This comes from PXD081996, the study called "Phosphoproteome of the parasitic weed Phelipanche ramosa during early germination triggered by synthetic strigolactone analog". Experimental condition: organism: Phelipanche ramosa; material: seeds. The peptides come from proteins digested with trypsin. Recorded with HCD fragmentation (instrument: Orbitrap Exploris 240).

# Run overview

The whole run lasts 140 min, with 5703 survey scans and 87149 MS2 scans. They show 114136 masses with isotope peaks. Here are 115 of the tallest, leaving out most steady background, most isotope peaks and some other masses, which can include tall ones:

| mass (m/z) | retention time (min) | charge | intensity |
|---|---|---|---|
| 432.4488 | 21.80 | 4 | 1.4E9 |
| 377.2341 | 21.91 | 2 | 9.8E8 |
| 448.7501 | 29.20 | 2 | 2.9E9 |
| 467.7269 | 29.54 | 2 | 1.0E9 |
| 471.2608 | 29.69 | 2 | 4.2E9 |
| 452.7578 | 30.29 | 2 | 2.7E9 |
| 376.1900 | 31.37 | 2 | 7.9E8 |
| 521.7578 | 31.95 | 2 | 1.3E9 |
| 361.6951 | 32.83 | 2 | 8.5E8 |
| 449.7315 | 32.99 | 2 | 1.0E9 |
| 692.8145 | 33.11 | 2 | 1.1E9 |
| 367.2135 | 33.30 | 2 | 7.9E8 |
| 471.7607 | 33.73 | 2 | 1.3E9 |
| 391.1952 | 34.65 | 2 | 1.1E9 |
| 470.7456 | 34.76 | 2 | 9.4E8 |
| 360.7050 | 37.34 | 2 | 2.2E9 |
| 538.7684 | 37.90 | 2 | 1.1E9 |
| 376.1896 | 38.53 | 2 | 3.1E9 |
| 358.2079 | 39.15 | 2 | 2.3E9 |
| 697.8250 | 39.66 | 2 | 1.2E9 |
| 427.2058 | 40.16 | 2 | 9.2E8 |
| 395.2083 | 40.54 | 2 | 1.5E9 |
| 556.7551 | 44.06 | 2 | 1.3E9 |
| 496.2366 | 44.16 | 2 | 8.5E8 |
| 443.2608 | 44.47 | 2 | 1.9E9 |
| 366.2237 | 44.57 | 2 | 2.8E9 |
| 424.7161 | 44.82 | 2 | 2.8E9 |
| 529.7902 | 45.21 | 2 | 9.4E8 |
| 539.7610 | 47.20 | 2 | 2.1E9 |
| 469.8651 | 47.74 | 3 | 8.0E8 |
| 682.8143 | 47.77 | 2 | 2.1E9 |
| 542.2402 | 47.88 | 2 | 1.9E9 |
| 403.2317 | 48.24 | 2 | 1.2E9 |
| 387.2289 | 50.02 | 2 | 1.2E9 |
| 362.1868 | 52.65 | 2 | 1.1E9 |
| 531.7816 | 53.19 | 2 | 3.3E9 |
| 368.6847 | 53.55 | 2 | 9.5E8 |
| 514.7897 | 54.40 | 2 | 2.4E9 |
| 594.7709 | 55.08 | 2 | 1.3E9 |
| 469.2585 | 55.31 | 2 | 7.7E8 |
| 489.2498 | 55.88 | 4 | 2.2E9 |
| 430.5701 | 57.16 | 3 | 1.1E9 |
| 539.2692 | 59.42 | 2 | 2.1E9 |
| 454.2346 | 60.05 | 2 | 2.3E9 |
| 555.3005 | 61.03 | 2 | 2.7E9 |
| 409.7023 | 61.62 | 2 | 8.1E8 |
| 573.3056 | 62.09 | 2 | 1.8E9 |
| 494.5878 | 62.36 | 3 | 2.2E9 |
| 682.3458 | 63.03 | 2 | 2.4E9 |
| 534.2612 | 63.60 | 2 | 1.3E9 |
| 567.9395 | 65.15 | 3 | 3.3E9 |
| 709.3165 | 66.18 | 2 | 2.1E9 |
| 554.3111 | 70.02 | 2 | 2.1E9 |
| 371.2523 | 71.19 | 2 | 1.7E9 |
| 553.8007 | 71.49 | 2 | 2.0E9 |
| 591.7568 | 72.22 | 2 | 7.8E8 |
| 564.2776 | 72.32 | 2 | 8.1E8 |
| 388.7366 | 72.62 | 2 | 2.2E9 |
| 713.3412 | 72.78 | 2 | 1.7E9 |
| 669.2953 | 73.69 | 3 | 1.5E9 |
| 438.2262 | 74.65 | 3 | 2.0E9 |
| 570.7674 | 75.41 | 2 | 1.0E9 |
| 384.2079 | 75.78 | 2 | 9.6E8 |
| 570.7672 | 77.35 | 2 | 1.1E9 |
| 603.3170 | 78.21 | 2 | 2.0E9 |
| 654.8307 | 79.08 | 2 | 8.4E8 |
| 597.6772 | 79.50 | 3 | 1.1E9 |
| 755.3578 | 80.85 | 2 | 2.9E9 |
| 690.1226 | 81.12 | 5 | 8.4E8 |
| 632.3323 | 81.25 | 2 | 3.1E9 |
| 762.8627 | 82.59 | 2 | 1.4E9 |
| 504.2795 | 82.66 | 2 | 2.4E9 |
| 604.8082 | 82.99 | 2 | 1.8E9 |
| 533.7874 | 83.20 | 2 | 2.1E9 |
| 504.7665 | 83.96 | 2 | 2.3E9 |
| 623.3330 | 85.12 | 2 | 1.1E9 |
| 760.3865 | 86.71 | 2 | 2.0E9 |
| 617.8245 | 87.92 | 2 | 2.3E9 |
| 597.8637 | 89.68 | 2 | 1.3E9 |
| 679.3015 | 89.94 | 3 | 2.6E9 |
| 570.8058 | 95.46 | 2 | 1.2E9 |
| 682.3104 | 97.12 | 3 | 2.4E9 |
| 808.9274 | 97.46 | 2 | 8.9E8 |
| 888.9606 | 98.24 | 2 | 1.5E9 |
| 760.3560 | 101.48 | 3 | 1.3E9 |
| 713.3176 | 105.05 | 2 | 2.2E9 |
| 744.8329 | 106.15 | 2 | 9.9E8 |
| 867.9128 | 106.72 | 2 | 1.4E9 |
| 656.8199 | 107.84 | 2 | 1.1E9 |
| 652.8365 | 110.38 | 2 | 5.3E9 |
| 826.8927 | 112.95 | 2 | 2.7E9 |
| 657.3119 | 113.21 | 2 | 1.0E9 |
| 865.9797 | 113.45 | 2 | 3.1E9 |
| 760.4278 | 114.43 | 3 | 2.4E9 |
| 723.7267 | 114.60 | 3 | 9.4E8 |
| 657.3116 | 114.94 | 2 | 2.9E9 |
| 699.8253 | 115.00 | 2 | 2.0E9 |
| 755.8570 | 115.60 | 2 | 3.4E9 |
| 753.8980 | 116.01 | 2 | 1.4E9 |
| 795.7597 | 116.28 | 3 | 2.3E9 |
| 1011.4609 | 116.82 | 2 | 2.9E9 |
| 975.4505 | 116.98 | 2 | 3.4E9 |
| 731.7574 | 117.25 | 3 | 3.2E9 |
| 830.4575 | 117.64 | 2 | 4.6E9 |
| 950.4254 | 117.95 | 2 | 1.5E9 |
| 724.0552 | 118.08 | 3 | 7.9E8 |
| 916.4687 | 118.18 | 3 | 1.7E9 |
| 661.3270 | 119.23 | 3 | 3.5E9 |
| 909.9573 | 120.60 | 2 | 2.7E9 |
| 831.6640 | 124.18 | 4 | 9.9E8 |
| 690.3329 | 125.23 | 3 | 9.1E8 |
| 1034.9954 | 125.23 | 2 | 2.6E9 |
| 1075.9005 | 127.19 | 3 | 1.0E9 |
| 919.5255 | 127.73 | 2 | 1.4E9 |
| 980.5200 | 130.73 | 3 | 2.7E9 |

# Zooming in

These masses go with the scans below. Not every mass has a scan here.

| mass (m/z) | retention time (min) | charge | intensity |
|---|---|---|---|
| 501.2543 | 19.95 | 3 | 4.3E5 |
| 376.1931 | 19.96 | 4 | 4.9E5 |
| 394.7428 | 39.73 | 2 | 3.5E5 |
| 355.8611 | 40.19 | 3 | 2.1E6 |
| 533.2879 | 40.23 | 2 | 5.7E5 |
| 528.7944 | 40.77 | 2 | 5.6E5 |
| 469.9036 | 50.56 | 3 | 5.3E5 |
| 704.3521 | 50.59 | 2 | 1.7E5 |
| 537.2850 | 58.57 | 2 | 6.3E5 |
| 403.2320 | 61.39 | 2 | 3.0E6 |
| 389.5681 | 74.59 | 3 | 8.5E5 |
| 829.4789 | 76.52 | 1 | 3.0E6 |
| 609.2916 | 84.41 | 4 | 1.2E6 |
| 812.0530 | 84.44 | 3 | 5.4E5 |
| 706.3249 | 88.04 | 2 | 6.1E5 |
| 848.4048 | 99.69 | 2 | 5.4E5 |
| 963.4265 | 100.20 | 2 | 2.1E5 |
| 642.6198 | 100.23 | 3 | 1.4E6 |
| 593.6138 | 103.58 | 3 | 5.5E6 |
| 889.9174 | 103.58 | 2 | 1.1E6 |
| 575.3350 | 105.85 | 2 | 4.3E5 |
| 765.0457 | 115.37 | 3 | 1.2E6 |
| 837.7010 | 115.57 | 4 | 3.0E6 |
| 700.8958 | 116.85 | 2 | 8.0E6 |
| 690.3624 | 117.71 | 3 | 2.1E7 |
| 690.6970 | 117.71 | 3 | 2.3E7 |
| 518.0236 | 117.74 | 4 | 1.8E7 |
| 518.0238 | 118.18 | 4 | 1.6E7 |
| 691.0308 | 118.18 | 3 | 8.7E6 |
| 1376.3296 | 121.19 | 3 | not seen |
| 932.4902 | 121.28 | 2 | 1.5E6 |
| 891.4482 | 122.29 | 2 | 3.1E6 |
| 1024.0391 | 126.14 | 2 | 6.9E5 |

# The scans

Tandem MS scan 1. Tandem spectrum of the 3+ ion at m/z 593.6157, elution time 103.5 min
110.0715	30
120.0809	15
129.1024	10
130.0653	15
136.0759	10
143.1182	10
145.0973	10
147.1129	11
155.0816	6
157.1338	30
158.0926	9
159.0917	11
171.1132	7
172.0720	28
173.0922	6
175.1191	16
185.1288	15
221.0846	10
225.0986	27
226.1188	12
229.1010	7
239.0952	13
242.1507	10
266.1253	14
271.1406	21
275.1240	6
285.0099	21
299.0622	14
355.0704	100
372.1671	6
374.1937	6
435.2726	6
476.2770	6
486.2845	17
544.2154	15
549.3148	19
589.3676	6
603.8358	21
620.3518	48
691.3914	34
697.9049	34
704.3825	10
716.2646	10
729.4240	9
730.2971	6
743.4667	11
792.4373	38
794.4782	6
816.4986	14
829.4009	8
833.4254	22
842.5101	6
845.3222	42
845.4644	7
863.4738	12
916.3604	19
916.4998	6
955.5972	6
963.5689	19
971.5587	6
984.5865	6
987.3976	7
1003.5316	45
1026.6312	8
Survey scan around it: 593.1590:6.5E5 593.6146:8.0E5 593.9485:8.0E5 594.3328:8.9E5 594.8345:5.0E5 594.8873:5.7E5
Rank 1: HQYDWDAATAANFLR (prob. 0.99)
Fragment annotation: 110.0715 (H immonium), 120.0809 (F immonium), 136.0759 (Y immonium), 158.0926 (y1-NH3+), 159.0917 (W immonium), 175.1191 (y1+), 266.1253 (b2+), 435.2726 (y3+), 544.2154 (b4+), 549.3148 (y4+), 620.3518 (y5+), 691.3914 (y6+), 730.2971 (b5+), 792.4373 (y7+), 845.3222 (b6+), 845.4644 (y8-H2O+), 863.4738 (y8+), 916.3604 (b7+), 916.4998 (y9-H2O+), 987.3976 (b8+)

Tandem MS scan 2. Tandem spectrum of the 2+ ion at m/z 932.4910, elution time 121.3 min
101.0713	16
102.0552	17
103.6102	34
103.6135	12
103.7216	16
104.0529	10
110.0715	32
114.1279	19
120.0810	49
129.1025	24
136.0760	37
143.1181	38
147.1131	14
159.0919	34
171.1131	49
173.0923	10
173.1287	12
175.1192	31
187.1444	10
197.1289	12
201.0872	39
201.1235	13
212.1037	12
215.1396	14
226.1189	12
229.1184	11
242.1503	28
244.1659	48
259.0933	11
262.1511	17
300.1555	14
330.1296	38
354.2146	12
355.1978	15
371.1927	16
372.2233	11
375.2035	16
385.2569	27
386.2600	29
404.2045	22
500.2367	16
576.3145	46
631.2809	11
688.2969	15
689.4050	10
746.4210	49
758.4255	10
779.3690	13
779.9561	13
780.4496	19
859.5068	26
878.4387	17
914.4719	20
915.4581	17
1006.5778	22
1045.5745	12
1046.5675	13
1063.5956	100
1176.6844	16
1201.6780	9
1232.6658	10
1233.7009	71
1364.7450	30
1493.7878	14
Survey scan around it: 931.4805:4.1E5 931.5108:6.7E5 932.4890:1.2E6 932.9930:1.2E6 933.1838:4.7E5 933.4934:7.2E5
Rank 1: AVAEEMGIGFLGIGFQPK (prob. 0.99)
Fragment annotation: 101.0713 (Q immonium), 102.0552 (E immonium), 104.0529 (M immonium), 120.0810 (F immonium), 129.1025 (y1-H2O+), 143.1181 (a2+), 147.1131 (y1+), 171.1131 (b2+), 173.0923 (internal AE-CO), 201.0872 (internal AE), 226.1189 (internal QP), 242.1503 (b3+), 244.1659 (y2+), 259.0933 (internal EE), 300.1555 (internal VAE), 330.1296 (internal AEE), 354.2146 (y3-H2O+), 355.1978 (y3-NH3+), 371.1927 (b4+), 372.2233 (y3+), 375.2035 (internal GIGF), 500.2367 (b5+), 576.3145 (y5+), 631.2809 (b6+), 688.2969 (b7+), 689.4050 (y6+), 746.4210 (y7+), 859.5068 (y8+), 1006.5778 (y9+), 1046.5675 (y10-NH3+), 1063.5956 (y10+), 1176.6844 (y11+), 1233.7009 (y12+), 1364.7450 (y13+), 1493.7878 (y14+)

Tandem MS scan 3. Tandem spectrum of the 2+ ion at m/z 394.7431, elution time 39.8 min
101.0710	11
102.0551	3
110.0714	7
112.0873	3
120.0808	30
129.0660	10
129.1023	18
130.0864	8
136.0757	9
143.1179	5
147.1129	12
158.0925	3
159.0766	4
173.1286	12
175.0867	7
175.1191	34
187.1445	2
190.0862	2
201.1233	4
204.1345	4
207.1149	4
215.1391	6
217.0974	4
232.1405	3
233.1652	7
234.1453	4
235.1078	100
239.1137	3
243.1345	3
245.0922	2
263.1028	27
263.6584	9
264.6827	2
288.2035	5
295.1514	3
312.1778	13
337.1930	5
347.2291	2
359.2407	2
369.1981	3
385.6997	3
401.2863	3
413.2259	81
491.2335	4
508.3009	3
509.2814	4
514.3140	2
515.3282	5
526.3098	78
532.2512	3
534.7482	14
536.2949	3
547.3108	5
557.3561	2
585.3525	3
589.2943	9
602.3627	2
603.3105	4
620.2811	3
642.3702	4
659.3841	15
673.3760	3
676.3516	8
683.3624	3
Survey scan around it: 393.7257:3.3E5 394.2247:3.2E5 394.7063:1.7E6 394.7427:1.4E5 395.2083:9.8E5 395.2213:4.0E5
Rank 1: unknown

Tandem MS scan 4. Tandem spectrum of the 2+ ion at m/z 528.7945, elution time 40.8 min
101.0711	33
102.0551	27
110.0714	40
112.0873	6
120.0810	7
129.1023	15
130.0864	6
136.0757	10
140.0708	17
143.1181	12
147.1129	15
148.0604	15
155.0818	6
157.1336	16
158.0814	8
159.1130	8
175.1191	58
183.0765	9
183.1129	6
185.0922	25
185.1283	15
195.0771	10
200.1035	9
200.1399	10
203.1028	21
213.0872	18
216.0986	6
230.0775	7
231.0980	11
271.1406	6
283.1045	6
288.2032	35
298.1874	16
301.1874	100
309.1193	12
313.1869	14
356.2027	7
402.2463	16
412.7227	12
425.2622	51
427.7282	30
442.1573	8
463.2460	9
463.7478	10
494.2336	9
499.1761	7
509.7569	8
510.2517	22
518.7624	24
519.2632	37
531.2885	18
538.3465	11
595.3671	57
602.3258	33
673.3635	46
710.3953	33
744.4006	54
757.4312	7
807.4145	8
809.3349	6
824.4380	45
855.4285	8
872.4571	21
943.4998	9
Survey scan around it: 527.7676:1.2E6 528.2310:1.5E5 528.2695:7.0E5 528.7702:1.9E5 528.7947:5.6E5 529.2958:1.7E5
Rank 1: LAQAAAEGAVR (prob. 0.99)
Fragment annotation: 101.0711 (Q immonium), 102.0551 (E immonium), 112.0873 (R-NH3 immonium), 157.1336 (a2+), 175.1191 (y1+), 185.1283 (b2+), 271.1406 (internal AQA), 313.1869 (b3+), 402.2463 (y4+), 427.7282 (y9-H2O++), 463.2460 (y10-H2O++), 463.7478 (y10-H2O++ 13C), 531.2885 (y5+), 602.3258 (y6+), 673.3635 (y7+), 744.4006 (y8+), 855.4285 (y9-NH3+), 872.4571 (y9+), 943.4998 (y10+)

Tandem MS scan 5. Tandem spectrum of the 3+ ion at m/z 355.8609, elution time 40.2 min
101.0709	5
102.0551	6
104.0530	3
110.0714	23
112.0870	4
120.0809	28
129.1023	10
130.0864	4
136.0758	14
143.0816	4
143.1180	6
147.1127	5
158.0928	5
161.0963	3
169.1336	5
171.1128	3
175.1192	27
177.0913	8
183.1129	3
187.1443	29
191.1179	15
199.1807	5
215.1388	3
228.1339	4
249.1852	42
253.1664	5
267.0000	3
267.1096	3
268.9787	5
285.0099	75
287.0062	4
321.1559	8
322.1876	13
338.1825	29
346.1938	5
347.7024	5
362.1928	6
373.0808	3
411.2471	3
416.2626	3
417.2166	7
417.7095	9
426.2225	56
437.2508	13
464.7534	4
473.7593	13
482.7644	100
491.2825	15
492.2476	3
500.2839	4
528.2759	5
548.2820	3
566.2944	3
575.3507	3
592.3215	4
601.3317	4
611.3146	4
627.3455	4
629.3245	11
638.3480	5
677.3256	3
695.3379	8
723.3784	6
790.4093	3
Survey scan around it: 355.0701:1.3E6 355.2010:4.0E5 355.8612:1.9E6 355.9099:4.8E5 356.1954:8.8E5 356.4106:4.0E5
Rank 1: TLREEVYR (prob. 0.99)
Fragment annotation: 102.0551 (E immonium), 112.0870 (R-NH3 immonium), 136.0758 (Y immonium), 158.0928 (y1-NH3+), 175.1192 (y1+), 187.1443 (a2+), 215.1388 (b2+), 321.1559 (y2-NH3+), 338.1825 (y2+), 417.2166 (y6-H2O++), 417.7095 (y6-NH3++), 426.2225 (y6++), 437.2508 (y3+), 473.7593 (y7-H2O++), 482.7644 (y7++), 500.2839 (b4+), 528.2759 (internal LREE), 548.2820 (y4-H2O+), 566.2944 (y4+), 601.3317 (a5+), 611.3146 (b5-H2O+), 629.3245 (b5+), 677.3256 (y5-H2O+), 695.3379 (y5+)

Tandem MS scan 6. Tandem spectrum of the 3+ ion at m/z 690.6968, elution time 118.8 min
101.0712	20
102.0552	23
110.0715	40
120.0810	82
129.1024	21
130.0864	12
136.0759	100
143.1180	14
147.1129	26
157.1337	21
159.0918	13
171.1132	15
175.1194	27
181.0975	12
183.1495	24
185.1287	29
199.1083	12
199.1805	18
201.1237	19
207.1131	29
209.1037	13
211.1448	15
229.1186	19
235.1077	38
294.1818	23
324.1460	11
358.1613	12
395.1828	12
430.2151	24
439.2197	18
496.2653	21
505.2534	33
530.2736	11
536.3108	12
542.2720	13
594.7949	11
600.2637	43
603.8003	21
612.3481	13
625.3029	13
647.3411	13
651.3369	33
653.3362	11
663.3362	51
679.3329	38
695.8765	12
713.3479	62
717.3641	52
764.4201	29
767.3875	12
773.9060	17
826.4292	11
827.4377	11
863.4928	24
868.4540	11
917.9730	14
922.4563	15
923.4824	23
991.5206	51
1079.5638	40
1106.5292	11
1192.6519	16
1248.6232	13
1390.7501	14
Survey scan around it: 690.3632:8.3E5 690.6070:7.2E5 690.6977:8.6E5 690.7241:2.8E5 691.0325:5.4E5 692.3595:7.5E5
Rank 1: YAVHAHPTLSEVIDELFK via the M+1 peak (prob. 0.99)
Fragment annotation: 102.0552 (E immonium), 110.0715 (H immonium), 120.0810 (F immonium), 129.1024 (y1-H2O+), 130.0864 (y1-NH3+), 136.0759 (Y immonium), 143.1180 (internal AV-CO), 147.1129 (y1+), 171.1132 (internal AV), 181.0975 (internal PT-H2O), 199.1083 (internal PT), 201.1237 (internal LS), 207.1131 (a2+), 209.1037 (internal HA), 229.1186 (internal EV), 235.1077 (b2+), 294.1818 (y2+), 358.1613 (internal IDE), 430.2151 (b8-H2O++), 439.2197 (b8++), 530.2736 (b10-H2O++), 536.3108 (y4+), 542.2720 (b5+), 594.7949 (b11-H2O++), 603.8003 (b11++), 651.3369 (y5+), 653.3362 (b12++), 679.3329 (b6+), 695.8765 (y12++), 764.4201 (y6+), 767.3875 (b14++), 863.4928 (y7+), 868.4540 (y15++), 1079.5638 (y9+), 1192.6519 (y10+), 1390.7501 (y12+)

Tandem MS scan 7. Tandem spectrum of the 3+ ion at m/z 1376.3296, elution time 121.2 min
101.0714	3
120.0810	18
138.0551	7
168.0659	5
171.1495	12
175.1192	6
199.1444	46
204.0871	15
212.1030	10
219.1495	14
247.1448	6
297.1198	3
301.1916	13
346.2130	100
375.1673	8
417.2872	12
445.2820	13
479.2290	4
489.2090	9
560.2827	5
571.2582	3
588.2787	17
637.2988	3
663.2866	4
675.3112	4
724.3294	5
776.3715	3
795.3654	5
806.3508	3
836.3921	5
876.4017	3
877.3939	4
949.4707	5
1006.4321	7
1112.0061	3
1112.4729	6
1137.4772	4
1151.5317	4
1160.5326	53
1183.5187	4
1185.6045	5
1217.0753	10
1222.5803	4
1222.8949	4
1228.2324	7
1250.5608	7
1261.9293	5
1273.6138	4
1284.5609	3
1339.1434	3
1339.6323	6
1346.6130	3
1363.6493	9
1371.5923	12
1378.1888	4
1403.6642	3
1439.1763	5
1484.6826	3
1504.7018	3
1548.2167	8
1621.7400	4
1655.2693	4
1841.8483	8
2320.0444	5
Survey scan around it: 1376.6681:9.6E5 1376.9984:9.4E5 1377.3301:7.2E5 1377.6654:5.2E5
Rank 1: VVFVP(ox)NYNVSVAEM(ox)LIPGSELSQHISTAGMEASGTSNMK (prob. 0.90)
Fragment annotation: 101.0714 (Q immonium), 120.0810 (F immonium), 171.1495 (a2+), 199.1444 (b2+), 219.1495 (internal VF-CO), 247.1448 (internal VF), 346.2130 (b3+), 375.1673 (y3-NH3+), 417.2872 (a4+), 445.2820 (b4+), 479.2290 (y4+), 637.2988 (y6+), 724.3294 (y7+), 795.3654 (y8+), 949.4707 (b8+), 1112.0061 (y22++), 1112.4729 (y11+), 1151.5317 (y23-H2O++), 1160.5326 (y23++), 1183.5187 (y12+), 1217.0753 (y24++), 1273.6138 (y25++), 1284.5609 (y13+), 1371.5923 (y14+), 1484.6826 (y15+), 1621.7400 (y16+), 1841.8483 (y35++), 2320.0444 (y23+)

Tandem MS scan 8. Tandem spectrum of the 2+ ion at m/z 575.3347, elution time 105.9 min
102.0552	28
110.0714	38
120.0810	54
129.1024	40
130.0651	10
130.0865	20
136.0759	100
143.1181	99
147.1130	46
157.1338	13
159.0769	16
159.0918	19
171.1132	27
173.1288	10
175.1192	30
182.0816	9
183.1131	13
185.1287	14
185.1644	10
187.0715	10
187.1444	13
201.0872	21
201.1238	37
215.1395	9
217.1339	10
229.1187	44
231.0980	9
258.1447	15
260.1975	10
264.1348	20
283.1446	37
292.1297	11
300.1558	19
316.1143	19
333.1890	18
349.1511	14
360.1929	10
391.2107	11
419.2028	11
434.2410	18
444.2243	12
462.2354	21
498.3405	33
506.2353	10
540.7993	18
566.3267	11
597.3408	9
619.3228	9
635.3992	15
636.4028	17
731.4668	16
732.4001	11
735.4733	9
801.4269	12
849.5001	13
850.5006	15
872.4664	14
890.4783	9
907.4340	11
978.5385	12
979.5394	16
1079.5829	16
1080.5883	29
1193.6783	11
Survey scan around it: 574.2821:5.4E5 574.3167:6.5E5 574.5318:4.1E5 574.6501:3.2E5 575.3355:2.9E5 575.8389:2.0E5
Rank 1: (pyro)-QLGHSLLSALK (prob. 0.50); (pyro)-QLGHSLISALK (prob. 0.50)
The sequence fits with Ile and with Leu.
Fragment annotation (best match): 110.0714 (H immonium), 129.1024 (y1-H2O+), 130.0865 (y1-NH3+), 147.1130 (y1+), 260.1975 (y2+), 264.1348 (b3-H2O+), 391.2107 (a4+), 419.2028 (b4+), 506.2353 (b5+), 566.3267 (precursor-H2O++), 619.3228 (b6+), 731.4668 (y7+), 732.4001 (b7+), 801.4269 (b8-H2O+), 850.5006 (y8-H2O+), 872.4664 (b9-H2O+), 890.4783 (b9+)
Likely co-fragmented peptide: LDAEVLTEDIHPLVR (3+, m/z 573.98): 175.1192 (y1+), 229.1187 (b2+), 300.1558 (b3+), 849.5001 (y7+), 978.5385 (y8+), 1079.5829 (y9+)

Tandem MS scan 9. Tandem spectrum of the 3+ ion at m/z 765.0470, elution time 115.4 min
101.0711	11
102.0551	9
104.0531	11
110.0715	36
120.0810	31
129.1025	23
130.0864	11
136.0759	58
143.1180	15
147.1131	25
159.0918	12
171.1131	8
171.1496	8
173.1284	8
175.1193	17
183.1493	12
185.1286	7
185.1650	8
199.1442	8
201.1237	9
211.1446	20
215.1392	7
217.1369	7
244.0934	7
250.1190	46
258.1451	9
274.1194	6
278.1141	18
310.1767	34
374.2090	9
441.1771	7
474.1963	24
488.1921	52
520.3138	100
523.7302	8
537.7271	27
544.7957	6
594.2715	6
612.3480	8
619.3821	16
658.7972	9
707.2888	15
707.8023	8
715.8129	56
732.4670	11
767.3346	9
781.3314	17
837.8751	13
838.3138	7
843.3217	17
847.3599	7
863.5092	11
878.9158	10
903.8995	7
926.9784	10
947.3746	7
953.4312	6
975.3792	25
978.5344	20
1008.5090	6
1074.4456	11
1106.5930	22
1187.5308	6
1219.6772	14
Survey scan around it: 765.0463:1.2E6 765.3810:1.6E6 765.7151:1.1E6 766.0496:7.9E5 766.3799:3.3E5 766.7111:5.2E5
Rank 1: not identified

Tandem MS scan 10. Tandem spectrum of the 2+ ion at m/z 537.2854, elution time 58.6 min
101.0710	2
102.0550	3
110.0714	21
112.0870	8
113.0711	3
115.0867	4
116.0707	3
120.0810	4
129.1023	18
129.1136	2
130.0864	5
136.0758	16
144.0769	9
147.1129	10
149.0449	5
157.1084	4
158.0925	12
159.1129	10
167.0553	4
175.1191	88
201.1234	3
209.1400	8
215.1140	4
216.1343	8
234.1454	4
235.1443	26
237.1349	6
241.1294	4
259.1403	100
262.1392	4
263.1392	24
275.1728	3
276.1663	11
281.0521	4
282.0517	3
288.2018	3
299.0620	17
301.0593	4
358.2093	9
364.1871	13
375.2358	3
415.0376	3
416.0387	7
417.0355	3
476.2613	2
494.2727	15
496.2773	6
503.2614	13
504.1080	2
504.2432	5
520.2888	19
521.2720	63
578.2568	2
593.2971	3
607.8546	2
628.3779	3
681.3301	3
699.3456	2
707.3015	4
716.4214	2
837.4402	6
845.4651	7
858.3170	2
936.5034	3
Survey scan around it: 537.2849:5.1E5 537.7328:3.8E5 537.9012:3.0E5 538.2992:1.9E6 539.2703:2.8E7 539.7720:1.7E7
Rank 1: HVEFVSIDK (prob. 0.90)
Fragment annotation: 102.0550 (E immonium), 110.0714 (H immonium), 120.0810 (F immonium), 129.1023 (y1-H2O+), 130.0864 (y1-NH3+), 147.1129 (y1+), 209.1400 (a2+), 237.1349 (b2+), 262.1392 (y2+), 681.3301 (b6-H2O+), 699.3456 (b6+), 837.4402 (y7+), 936.5034 (y8+)

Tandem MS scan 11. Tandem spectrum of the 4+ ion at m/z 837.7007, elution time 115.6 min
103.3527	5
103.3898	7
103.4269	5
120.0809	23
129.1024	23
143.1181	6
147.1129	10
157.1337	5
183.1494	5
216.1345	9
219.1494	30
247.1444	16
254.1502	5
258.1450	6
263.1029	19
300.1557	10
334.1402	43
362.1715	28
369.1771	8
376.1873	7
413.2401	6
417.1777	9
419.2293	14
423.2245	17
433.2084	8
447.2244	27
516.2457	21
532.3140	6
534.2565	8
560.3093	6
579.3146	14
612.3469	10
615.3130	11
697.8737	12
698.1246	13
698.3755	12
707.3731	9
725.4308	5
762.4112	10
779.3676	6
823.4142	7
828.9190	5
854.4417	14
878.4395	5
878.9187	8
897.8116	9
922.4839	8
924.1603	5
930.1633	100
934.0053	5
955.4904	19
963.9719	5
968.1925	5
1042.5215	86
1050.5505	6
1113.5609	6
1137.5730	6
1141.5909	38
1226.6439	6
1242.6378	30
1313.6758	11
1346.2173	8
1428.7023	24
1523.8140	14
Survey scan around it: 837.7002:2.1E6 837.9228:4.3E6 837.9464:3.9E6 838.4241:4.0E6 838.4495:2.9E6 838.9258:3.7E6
Rank 1: no confident match

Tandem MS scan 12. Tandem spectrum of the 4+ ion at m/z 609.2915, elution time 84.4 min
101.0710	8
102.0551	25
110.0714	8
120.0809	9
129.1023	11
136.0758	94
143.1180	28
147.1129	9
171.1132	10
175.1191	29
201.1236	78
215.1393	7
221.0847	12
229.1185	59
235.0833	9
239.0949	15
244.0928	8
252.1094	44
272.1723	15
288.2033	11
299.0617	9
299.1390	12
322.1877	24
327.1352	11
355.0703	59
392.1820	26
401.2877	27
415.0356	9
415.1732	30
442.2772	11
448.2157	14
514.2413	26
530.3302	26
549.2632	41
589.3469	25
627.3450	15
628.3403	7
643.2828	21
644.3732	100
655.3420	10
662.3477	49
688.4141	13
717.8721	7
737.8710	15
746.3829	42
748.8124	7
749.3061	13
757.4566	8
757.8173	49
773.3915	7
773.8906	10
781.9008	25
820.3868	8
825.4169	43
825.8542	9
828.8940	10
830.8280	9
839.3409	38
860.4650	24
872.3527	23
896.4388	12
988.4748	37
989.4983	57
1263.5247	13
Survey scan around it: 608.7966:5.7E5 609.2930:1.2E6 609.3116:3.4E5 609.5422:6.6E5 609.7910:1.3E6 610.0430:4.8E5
Rank 1: NHYVEGGDAGNREDYINELIR (prob. 0.99)
Fragment annotation: 102.0551 (E immonium), 110.0714 (H immonium), 136.0758 (Y immonium), 175.1191 (y1+), 201.1236 (internal VE-CO), 229.1185 (internal VE), 235.0833 (b2-NH3+), 244.0928 (internal NE), 252.1094 (b2+), 288.2033 (y2+), 392.1820 (internal YVE), 401.2877 (y3+), 415.1732 (b3+), 514.2413 (b4+), 530.3302 (y4+), 627.3450 (y5-NH3+), 643.2828 (b5+), 644.3732 (y5+), 717.8721 (y11++), 737.8710 (y12-NH3++), 746.3829 (y12++), 748.8124 (b14-H2O++), 749.3061 (b14-NH3++), 757.4566 (y6+), 757.8173 (b14++), 773.3915 (y13-NH3++), 773.8906 (y13-NH3++ 13C), 781.9008 (y13++), 830.8280 (b15-NH3++), 839.3409 (b15++), 872.3527 (b8+), 896.4388 (y16++)

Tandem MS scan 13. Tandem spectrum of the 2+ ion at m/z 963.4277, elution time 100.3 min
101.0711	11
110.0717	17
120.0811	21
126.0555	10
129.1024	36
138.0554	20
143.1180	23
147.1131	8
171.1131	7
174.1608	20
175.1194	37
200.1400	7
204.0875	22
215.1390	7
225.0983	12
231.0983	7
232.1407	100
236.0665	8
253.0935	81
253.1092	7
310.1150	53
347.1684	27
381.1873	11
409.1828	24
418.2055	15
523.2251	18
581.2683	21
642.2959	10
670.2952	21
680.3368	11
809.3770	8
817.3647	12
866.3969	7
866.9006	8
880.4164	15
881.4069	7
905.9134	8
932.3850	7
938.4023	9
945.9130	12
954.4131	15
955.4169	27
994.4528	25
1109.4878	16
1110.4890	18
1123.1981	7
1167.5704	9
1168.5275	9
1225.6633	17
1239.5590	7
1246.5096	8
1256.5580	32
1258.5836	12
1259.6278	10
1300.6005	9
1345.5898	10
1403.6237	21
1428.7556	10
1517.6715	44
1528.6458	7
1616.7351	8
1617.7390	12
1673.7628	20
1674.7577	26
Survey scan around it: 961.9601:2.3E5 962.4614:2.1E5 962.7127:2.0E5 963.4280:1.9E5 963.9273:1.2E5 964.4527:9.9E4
Rank 1: DHGVNFFDNAEVYAN(deam)GR (prob. 0.99)
Fragment annotation: 110.0717 (H immonium), 120.0811 (F immonium), 175.1194 (y1+), 225.0983 (a2+), 232.1407 (y2+), 253.0935 (b2+), 310.1150 (b3+), 347.1684 (y3+), 381.1873 (a4+), 409.1828 (b4+), 418.2055 (y4+), 523.2251 (b5+), 581.2683 (y5+), 642.2959 (a6+), 670.2952 (b6+), 680.3368 (y6+), 809.3770 (y7+), 817.3647 (b7+), 880.4164 (y8+), 905.9134 (y16++), 932.3850 (b8+), 954.4131 (precursor-H2O++), 994.4528 (y9+), 1109.4878 (y10+), 1110.4890 (y10+ 13C), 1246.5096 (b11+), 1256.5580 (y11+), 1345.5898 (b12+), 1403.6237 (y12+), 1517.6715 (y13+), 1616.7351 (y14+), 1617.7390 (y14+ 13C), 1673.7628 (y15+), 1674.7577 (y15+ 13C)

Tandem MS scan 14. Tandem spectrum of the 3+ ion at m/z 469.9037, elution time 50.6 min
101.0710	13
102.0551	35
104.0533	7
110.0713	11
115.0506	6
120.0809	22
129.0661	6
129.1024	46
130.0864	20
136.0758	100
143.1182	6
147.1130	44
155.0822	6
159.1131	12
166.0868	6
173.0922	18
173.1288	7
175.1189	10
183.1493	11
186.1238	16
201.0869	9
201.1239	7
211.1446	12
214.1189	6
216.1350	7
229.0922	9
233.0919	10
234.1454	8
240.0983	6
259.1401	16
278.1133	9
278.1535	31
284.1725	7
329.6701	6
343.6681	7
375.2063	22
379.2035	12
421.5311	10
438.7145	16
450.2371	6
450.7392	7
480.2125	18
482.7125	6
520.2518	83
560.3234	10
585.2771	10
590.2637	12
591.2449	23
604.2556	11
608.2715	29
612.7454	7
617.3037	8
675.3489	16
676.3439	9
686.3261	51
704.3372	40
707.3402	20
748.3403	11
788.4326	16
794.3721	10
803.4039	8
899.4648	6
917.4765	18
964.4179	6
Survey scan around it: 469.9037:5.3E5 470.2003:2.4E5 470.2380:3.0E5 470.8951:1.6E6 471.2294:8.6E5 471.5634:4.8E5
Rank 1: YNDVQLDGKPMK (prob. 0.99)
Fragment annotation: 101.0710 (Q immonium), 104.0533 (M immonium), 129.1024 (y1-H2O+), 130.0864 (y1-NH3+), 136.0758 (Y immonium), 147.1130 (y1+), 278.1133 (b2+), 278.1535 (y2+), 375.2063 (y3+), 450.2371 (y8-NH3++), 450.7392 (y8-NH3++ 13C), 560.3234 (y5+), 675.3489 (y6+), 788.4326 (y7+), 899.4648 (y8-NH3+)

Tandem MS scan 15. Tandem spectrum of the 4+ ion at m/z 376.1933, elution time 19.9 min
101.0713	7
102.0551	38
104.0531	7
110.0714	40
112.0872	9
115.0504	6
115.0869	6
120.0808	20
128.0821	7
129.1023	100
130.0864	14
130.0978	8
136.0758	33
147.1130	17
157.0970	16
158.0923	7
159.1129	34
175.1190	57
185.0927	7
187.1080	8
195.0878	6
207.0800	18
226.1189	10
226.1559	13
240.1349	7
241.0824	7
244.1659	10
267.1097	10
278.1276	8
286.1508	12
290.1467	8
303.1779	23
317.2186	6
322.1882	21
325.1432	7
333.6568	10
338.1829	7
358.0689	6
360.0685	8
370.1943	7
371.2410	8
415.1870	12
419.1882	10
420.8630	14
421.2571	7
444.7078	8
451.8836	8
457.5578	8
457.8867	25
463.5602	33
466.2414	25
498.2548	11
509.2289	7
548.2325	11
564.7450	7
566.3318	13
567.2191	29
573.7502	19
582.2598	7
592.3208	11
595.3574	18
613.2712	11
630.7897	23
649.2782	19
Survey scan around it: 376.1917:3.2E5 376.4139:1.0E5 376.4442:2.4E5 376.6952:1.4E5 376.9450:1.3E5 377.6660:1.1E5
Rank 1: LKPQEEKTEEDR (prob. 0.99)
Fragment annotation: 101.0713 (Q immonium), 102.0551 (E immonium), 112.0872 (R-NH3 immonium), 158.0923 (y1-NH3+), 175.1190 (y1+), 290.1467 (y2+), 325.1432 (y5++), 419.1882 (y3+), 420.8630 (y10+++), 444.7078 (y7-H2O++), 463.5602 (y11+++), 509.2289 (y8-H2O++), 548.2325 (y4+), 573.7502 (y9-NH3++), 582.2598 (y9++), 630.7897 (y10++), 649.2782 (y5+)

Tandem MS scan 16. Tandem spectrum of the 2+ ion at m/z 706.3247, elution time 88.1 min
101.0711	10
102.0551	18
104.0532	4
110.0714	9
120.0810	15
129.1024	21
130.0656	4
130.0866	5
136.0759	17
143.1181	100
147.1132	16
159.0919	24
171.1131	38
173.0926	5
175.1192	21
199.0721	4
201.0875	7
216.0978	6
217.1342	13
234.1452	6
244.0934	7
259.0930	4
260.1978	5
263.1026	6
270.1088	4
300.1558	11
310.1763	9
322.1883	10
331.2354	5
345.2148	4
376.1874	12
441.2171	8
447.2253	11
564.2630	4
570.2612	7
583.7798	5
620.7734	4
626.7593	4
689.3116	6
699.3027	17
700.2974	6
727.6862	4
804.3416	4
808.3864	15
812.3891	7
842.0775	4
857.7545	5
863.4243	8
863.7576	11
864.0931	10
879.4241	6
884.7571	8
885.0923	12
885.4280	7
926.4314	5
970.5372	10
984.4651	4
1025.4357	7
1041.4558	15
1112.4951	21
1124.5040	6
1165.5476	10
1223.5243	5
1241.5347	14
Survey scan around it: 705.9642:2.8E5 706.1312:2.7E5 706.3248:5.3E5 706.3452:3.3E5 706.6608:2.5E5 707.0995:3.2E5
Rank 1: GLEADNLEEMYK (prob. 0.99)
Fragment annotation: 102.0551 (E immonium), 104.0532 (M immonium), 129.1024 (y1-H2O+), 130.0866 (y1-NH3+), 136.0759 (Y immonium), 143.1181 (a2+), 147.1132 (y1+), 171.1131 (b2+), 173.0926 (internal EA-CO), 201.0875 (internal EA), 259.0930 (internal EE), 300.1558 (b3+), 310.1763 (y2+), 441.2171 (y3+), 570.2612 (y4+), 699.3027 (y5+), 812.3891 (y6+), 926.4314 (y7+), 1041.4558 (y8+), 1112.4951 (y9+), 1223.5243 (y10-H2O+), 1241.5347 (y10+)

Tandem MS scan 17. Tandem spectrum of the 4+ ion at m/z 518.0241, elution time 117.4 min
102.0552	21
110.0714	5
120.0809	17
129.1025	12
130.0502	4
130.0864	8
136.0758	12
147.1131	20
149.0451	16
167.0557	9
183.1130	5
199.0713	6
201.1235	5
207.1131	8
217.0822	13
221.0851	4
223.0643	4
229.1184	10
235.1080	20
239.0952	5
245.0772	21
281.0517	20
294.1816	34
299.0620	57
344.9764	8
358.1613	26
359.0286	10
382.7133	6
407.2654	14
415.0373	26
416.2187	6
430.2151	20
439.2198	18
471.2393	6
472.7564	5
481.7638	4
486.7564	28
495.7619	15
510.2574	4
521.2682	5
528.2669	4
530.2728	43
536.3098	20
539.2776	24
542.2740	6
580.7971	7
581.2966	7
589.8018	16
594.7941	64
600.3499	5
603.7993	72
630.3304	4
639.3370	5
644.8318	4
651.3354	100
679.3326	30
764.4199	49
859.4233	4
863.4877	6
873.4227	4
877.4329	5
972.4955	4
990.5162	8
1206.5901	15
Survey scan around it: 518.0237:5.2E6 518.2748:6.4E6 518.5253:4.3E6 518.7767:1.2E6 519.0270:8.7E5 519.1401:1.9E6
Rank 1: YAVHAHPTLSEVIDELFK (prob. 0.99)
Fragment annotation: 102.0552 (E immonium), 110.0714 (H immonium), 120.0809 (F immonium), 129.1025 (y1-H2O+), 130.0864 (y1-NH3+), 136.0758 (Y immonium), 147.1131 (y1+), 183.1130 (internal LS-H2O), 199.0713 (internal SE-H2O), 201.1235 (internal LS), 207.1131 (a2+), 217.0822 (internal SE), 229.1184 (internal EV), 235.1080 (b2+), 245.0772 (internal DE), 294.1816 (y2+), 358.1613 (internal IDE), 382.7133 (y6++), 407.2654 (y3+), 430.2151 (b8-H2O++), 439.2198 (b8++), 471.2393 (b4+), 486.7564 (b9-H2O++), 495.7619 (b9++), 528.2669 (internal PTLSE), 530.2728 (b10-H2O++), 536.3098 (y4+), 539.2776 (b10++), 542.2740 (b5+), 594.7941 (b11-H2O++), 603.7993 (b11++), 651.3354 (y5+), 679.3326 (b6+), 764.4199 (y6+), 859.4233 (b8-H2O+), 863.4877 (y7+), 877.4329 (b8+), 990.5162 (b9+), 1206.5901 (b11+)

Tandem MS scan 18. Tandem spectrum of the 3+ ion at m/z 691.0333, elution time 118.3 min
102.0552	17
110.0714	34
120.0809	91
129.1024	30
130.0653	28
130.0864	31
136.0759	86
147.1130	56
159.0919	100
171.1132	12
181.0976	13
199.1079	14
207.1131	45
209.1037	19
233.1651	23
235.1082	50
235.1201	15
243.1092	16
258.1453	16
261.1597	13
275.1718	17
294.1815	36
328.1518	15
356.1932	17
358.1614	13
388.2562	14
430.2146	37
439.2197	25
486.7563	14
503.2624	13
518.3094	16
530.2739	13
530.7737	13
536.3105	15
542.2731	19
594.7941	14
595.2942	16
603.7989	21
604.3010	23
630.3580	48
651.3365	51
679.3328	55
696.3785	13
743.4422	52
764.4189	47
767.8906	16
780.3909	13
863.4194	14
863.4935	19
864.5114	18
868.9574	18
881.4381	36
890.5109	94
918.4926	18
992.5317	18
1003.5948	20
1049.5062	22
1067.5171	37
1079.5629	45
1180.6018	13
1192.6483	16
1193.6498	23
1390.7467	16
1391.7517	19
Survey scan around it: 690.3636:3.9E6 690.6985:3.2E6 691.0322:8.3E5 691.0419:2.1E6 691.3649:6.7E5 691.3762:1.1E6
Rank 1: YAVHAHPTLSEVIDELFK via the M+2 peak (prob. 0.99)
Fragment annotation: 102.0552 (E immonium), 110.0714 (H immonium), 120.0809 (F immonium), 129.1024 (y1-H2O+), 130.0864 (y1-NH3+), 136.0759 (Y immonium), 147.1130 (y1+), 171.1132 (internal AV), 181.0976 (internal PT-H2O), 199.1079 (internal PT), 207.1131 (a2+), 209.1037 (internal HA), 233.1651 (internal LF-CO), 235.1082 (b2+), 235.1201 (internal HP), 261.1597 (internal LF), 294.1815 (y2+), 358.1614 (internal IDE), 430.2146 (b8-H2O++), 439.2197 (b8++), 486.7563 (b9-H2O++), 530.2739 (b10-H2O++), 530.7737 (b10-H2O++ 13C), 536.3105 (y4+), 542.2731 (b5+), 594.7941 (b11-H2O++), 595.2942 (b11-H2O++ 13C), 603.7989 (b11++), 604.3010 (b11++ 13C), 651.3365 (y5+), 679.3328 (b6+), 764.4189 (y6+), 863.4935 (y7+), 992.5317 (y8+), 1079.5629 (y9+), 1192.6483 (y10+), 1193.6498 (y10+ 13C), 1390.7467 (y12+), 1391.7517 (y12+ 13C)

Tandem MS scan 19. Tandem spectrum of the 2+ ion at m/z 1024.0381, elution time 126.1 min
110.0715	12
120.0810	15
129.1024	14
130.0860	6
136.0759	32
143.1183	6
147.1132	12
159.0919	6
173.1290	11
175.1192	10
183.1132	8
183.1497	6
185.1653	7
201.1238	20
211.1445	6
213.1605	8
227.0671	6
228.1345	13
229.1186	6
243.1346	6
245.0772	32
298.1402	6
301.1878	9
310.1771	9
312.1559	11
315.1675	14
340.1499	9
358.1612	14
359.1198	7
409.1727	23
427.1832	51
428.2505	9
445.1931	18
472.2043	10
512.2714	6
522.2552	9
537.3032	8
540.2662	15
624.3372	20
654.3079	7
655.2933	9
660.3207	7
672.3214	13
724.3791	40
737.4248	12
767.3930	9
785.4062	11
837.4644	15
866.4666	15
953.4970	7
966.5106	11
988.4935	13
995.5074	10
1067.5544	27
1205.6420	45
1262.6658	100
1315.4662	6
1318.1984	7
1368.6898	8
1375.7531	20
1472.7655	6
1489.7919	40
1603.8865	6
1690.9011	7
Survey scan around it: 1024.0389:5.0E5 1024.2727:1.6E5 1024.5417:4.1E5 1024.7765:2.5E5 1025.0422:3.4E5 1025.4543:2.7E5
Rank 1: EDISINLGPLEELSNLYK (prob. 0.99)
Fragment annotation: 129.1024 (y1-H2O+), 130.0860 (y1-NH3+), 136.0759 (Y immonium), 147.1132 (y1+), 173.1290 (internal IS-CO), 183.1132 (internal IS-H2O), 183.1497 (internal PL-CO), 201.1238 (internal IS), 211.1445 (internal PL), 227.0671 (b2-H2O+), 228.1345 (internal IN), 229.1186 (internal DI), 243.1346 (internal LE), 245.0772 (b2+), 310.1771 (y2+), 315.1675 (internal SIN), 340.1499 (b3-H2O+), 358.1612 (b3+), 427.1832 (b4-H2O+), 428.2505 (internal ISIN), 445.1931 (b4+), 537.3032 (y4+), 540.2662 (b5-H2O+), 624.3372 (y5+), 654.3079 (b6-H2O+), 655.2933 (b6-NH3+), 672.3214 (b6+), 737.4248 (y6+), 767.3930 (b7-H2O+), 785.4062 (b7+), 866.4666 (y7+), 995.5074 (y8+), 1205.6420 (y10+), 1262.6658 (y11+), 1375.7531 (y12+), 1472.7655 (y13-NH3+), 1489.7919 (y13+)

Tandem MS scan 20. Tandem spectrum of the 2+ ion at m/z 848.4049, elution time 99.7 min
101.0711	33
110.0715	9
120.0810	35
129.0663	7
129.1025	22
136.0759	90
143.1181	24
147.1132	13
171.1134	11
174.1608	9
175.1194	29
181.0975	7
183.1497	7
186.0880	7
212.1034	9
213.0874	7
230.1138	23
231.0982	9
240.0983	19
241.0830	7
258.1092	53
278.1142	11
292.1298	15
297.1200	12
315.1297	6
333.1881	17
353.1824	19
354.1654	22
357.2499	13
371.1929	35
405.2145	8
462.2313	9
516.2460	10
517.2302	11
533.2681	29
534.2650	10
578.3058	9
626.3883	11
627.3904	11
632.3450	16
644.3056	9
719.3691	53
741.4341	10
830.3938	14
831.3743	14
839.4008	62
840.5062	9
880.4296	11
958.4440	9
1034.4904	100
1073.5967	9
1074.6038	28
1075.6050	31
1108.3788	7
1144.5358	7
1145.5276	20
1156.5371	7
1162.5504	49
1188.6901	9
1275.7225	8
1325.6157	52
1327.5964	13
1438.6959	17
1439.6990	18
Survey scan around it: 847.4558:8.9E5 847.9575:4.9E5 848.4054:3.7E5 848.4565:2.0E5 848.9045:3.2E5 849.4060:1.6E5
Rank 1: QELYQWESVAESAR (prob. 0.99)
Fragment annotation: 101.0711 (a1+), 136.0759 (Y immonium), 143.1181 (internal VA-CO), 171.1134 (internal VA), 175.1194 (y1+), 230.1138 (a2+), 240.0983 (b2-H2O+), 241.0830 (b2-NH3+), 258.1092 (b2+), 292.1298 (internal YQ), 333.1881 (y3+), 353.1824 (b3-H2O+), 354.1654 (b3-NH3+), 371.1929 (b3+), 405.2145 (internal LYQ), 462.2313 (y4+), 516.2460 (b4-H2O+), 517.2302 (b4-NH3+), 533.2681 (y5+), 644.3056 (b5-H2O+), 719.3691 (y7+), 831.3743 (b6-NH3+), 839.4008 (precursor-H2O++), 1034.4904 (y9+), 1144.5358 (y10-H2O+), 1145.5276 (b9-H2O+), 1162.5504 (y10+), 1325.6157 (y11+), 1438.6959 (y12+), 1439.6990 (y12+ 13C)

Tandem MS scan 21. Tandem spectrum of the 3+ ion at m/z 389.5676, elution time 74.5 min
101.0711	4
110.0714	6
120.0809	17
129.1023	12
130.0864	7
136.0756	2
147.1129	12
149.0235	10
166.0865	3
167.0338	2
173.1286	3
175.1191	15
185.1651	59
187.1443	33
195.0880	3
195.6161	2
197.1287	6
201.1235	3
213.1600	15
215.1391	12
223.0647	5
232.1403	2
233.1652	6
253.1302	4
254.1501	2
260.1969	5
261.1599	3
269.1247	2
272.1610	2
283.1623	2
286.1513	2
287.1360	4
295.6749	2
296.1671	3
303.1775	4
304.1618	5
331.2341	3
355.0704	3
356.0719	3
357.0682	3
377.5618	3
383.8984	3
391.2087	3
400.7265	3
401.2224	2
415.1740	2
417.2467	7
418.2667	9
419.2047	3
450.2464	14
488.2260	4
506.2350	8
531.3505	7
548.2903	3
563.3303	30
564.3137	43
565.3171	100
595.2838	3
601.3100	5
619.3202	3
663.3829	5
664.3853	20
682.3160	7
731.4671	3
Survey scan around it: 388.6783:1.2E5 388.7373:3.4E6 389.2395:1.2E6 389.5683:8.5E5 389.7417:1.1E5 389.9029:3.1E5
Rank 1: QLGHSLLSALK (prob. 0.45); QLGHSLISALK (prob. 0.45)
The sequence fits with Ile and with Leu.
Fragment annotation (best match): 101.0711 (a1+), 110.0714 (H immonium), 129.1023 (y1-H2O+), 130.0864 (y1-NH3+), 147.1129 (y1+), 201.1235 (y4-NH3++), 253.1302 (b5-H2O++), 260.1969 (y2+), 331.2341 (y3+), 418.2667 (y4+), 419.2047 (b4-NH3+), 506.2350 (b5-NH3+), 531.3505 (y5+), 619.3202 (b6-NH3+), 731.4671 (y7+)

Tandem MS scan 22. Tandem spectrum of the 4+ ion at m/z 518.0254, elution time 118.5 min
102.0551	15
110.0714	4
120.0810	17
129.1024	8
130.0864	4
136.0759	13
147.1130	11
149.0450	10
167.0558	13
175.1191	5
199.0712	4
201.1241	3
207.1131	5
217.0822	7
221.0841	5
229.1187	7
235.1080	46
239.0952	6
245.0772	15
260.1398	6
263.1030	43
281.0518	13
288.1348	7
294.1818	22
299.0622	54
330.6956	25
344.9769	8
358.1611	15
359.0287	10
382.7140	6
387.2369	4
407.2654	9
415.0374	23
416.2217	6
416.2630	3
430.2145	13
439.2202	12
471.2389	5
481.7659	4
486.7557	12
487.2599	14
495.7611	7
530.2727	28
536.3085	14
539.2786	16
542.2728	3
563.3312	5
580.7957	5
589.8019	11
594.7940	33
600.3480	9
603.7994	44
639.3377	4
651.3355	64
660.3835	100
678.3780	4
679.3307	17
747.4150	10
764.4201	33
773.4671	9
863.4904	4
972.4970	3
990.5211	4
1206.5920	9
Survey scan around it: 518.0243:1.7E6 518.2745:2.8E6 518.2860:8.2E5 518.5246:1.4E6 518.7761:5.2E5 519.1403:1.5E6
Same precursor as scan 17. Shared peaks include that scan's y1+, y2+, y3+, y4+, y5+, y6+, y6++ and y7+.
Rank 1: YAVHAHPTLSEVIDELFK (prob. 0.99)
Fragment annotation: 102.0551 (E immonium), 110.0714 (H immonium), 120.0810 (F immonium), 129.1024 (y1-H2O+), 130.0864 (y1-NH3+), 136.0759 (Y immonium), 147.1130 (y1+), 199.0712 (internal SE-H2O), 201.1241 (internal LS), 207.1131 (a2+), 217.0822 (internal SE), 229.1187 (internal EV), 235.1080 (b2+), 245.0772 (internal DE), 294.1818 (y2+), 358.1611 (internal IDE), 382.7140 (y6++), 407.2654 (y3+), 430.2145 (b8-H2O++), 439.2202 (b8++), 471.2389 (b4+), 486.7557 (b9-H2O++), 487.2599 (b9-H2O++ 13C), 495.7611 (b9++), 530.2727 (b10-H2O++), 536.3085 (y4+), 539.2786 (b10++), 542.2728 (b5+), 594.7940 (b11-H2O++), 603.7994 (b11++), 651.3355 (y5+), 679.3307 (b6+), 764.4201 (y6+), 863.4904 (y7+), 990.5211 (b9+), 1206.5920 (b11+)

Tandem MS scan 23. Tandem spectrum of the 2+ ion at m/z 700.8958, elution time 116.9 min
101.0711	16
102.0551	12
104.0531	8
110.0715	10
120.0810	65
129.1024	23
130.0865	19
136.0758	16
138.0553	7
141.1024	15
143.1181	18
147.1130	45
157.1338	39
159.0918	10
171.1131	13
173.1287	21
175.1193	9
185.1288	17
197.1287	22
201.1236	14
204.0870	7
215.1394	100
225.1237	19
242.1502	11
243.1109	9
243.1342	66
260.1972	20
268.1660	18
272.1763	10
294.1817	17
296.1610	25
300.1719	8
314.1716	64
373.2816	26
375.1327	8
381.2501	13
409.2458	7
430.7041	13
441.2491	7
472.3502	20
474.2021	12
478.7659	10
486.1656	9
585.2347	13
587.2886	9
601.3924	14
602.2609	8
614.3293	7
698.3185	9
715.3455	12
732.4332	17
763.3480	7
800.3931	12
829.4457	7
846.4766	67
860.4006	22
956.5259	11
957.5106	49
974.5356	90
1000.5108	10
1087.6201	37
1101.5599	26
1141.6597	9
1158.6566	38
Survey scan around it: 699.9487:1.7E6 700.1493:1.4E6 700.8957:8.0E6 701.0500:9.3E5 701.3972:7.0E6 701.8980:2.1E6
Rank 1: ELAIQNMEVLLK (prob. 0.99)
Fragment annotation: 101.0711 (Q immonium), 102.0551 (a1+), 104.0531 (M immonium), 129.1024 (y1-H2O+), 130.0865 (y1-NH3+), 147.1130 (y1+), 157.1338 (internal LA-CO), 185.1288 (internal LA), 215.1394 (a2+), 225.1237 (b2-H2O+), 242.1502 (internal IQ), 243.1109 (internal QN), 243.1342 (b2+), 260.1972 (y2+), 296.1610 (b3-H2O+), 314.1716 (b3+), 373.2816 (y3+), 375.1327 (internal NME), 409.2458 (b4-H2O+), 472.3502 (y4+), 474.2021 (internal NMEV), 478.7659 (y8-H2O++), 601.3924 (y5+), 732.4332 (y6+), 800.3931 (b7+), 829.4457 (y7-NH3+), 846.4766 (y7+), 956.5259 (y8-H2O+), 957.5106 (y8-NH3+), 974.5356 (y8+), 1087.6201 (y9+), 1158.6566 (y10+)

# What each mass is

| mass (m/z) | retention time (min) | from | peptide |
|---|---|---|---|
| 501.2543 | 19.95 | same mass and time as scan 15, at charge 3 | LKPQEEKTEEDR |
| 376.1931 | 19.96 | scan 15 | LKPQEEKTEEDR |
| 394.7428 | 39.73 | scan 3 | no label |
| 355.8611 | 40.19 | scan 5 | TLREEVYR |
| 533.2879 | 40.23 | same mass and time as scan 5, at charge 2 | TLREEVYR |
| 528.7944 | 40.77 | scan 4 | LAQAAAEGAVR |
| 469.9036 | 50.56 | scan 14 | YNDVQLDGKPMK |
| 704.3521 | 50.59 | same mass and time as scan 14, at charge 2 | YNDVQLDGKPMK |
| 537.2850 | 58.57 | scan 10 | HVEFVSIDK |
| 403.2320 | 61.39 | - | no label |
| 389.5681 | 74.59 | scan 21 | QLGHSLLSALK (I or L uncertain) |
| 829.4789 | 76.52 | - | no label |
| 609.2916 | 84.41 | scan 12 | NHYVEGGDAGNREDYINELIR |
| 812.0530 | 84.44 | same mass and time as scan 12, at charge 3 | NHYVEGGDAGNREDYINELIR |
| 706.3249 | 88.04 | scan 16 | GLEADNLEEMYK |
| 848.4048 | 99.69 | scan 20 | QELYQWESVAESAR |
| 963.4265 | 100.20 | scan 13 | DHGVNFFDNAEVYAN(deam)GR |
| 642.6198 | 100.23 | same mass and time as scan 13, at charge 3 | DHGVNFFDNAEVYAN(deam)GR |
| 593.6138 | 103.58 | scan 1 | HQYDWDAATAANFLR |
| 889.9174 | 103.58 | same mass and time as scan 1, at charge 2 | HQYDWDAATAANFLR |
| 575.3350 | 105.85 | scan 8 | (pyro)-QLGHSLLSALK (I or L uncertain) |
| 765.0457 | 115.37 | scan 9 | no label |
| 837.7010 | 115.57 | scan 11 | no label |
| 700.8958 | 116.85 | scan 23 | ELAIQNMEVLLK |
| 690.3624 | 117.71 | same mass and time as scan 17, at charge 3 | YAVHAHPTLSEVIDELFK |
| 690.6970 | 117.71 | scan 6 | YAVHAHPTLSEVIDELFK via the M+1 peak |
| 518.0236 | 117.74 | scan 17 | YAVHAHPTLSEVIDELFK |
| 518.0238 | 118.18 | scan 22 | YAVHAHPTLSEVIDELFK |
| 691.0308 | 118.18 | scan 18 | YAVHAHPTLSEVIDELFK via the M+2 peak |
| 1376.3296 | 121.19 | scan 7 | VVFVP(ox)NYNVSVAEM(ox)LIPGSELSQHISTAGMEASGTSNMK |
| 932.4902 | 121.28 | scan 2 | AVAEEMGIGFLGIGFQPK |
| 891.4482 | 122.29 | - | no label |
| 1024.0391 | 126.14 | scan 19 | EDISINLGPLEELSNLYK |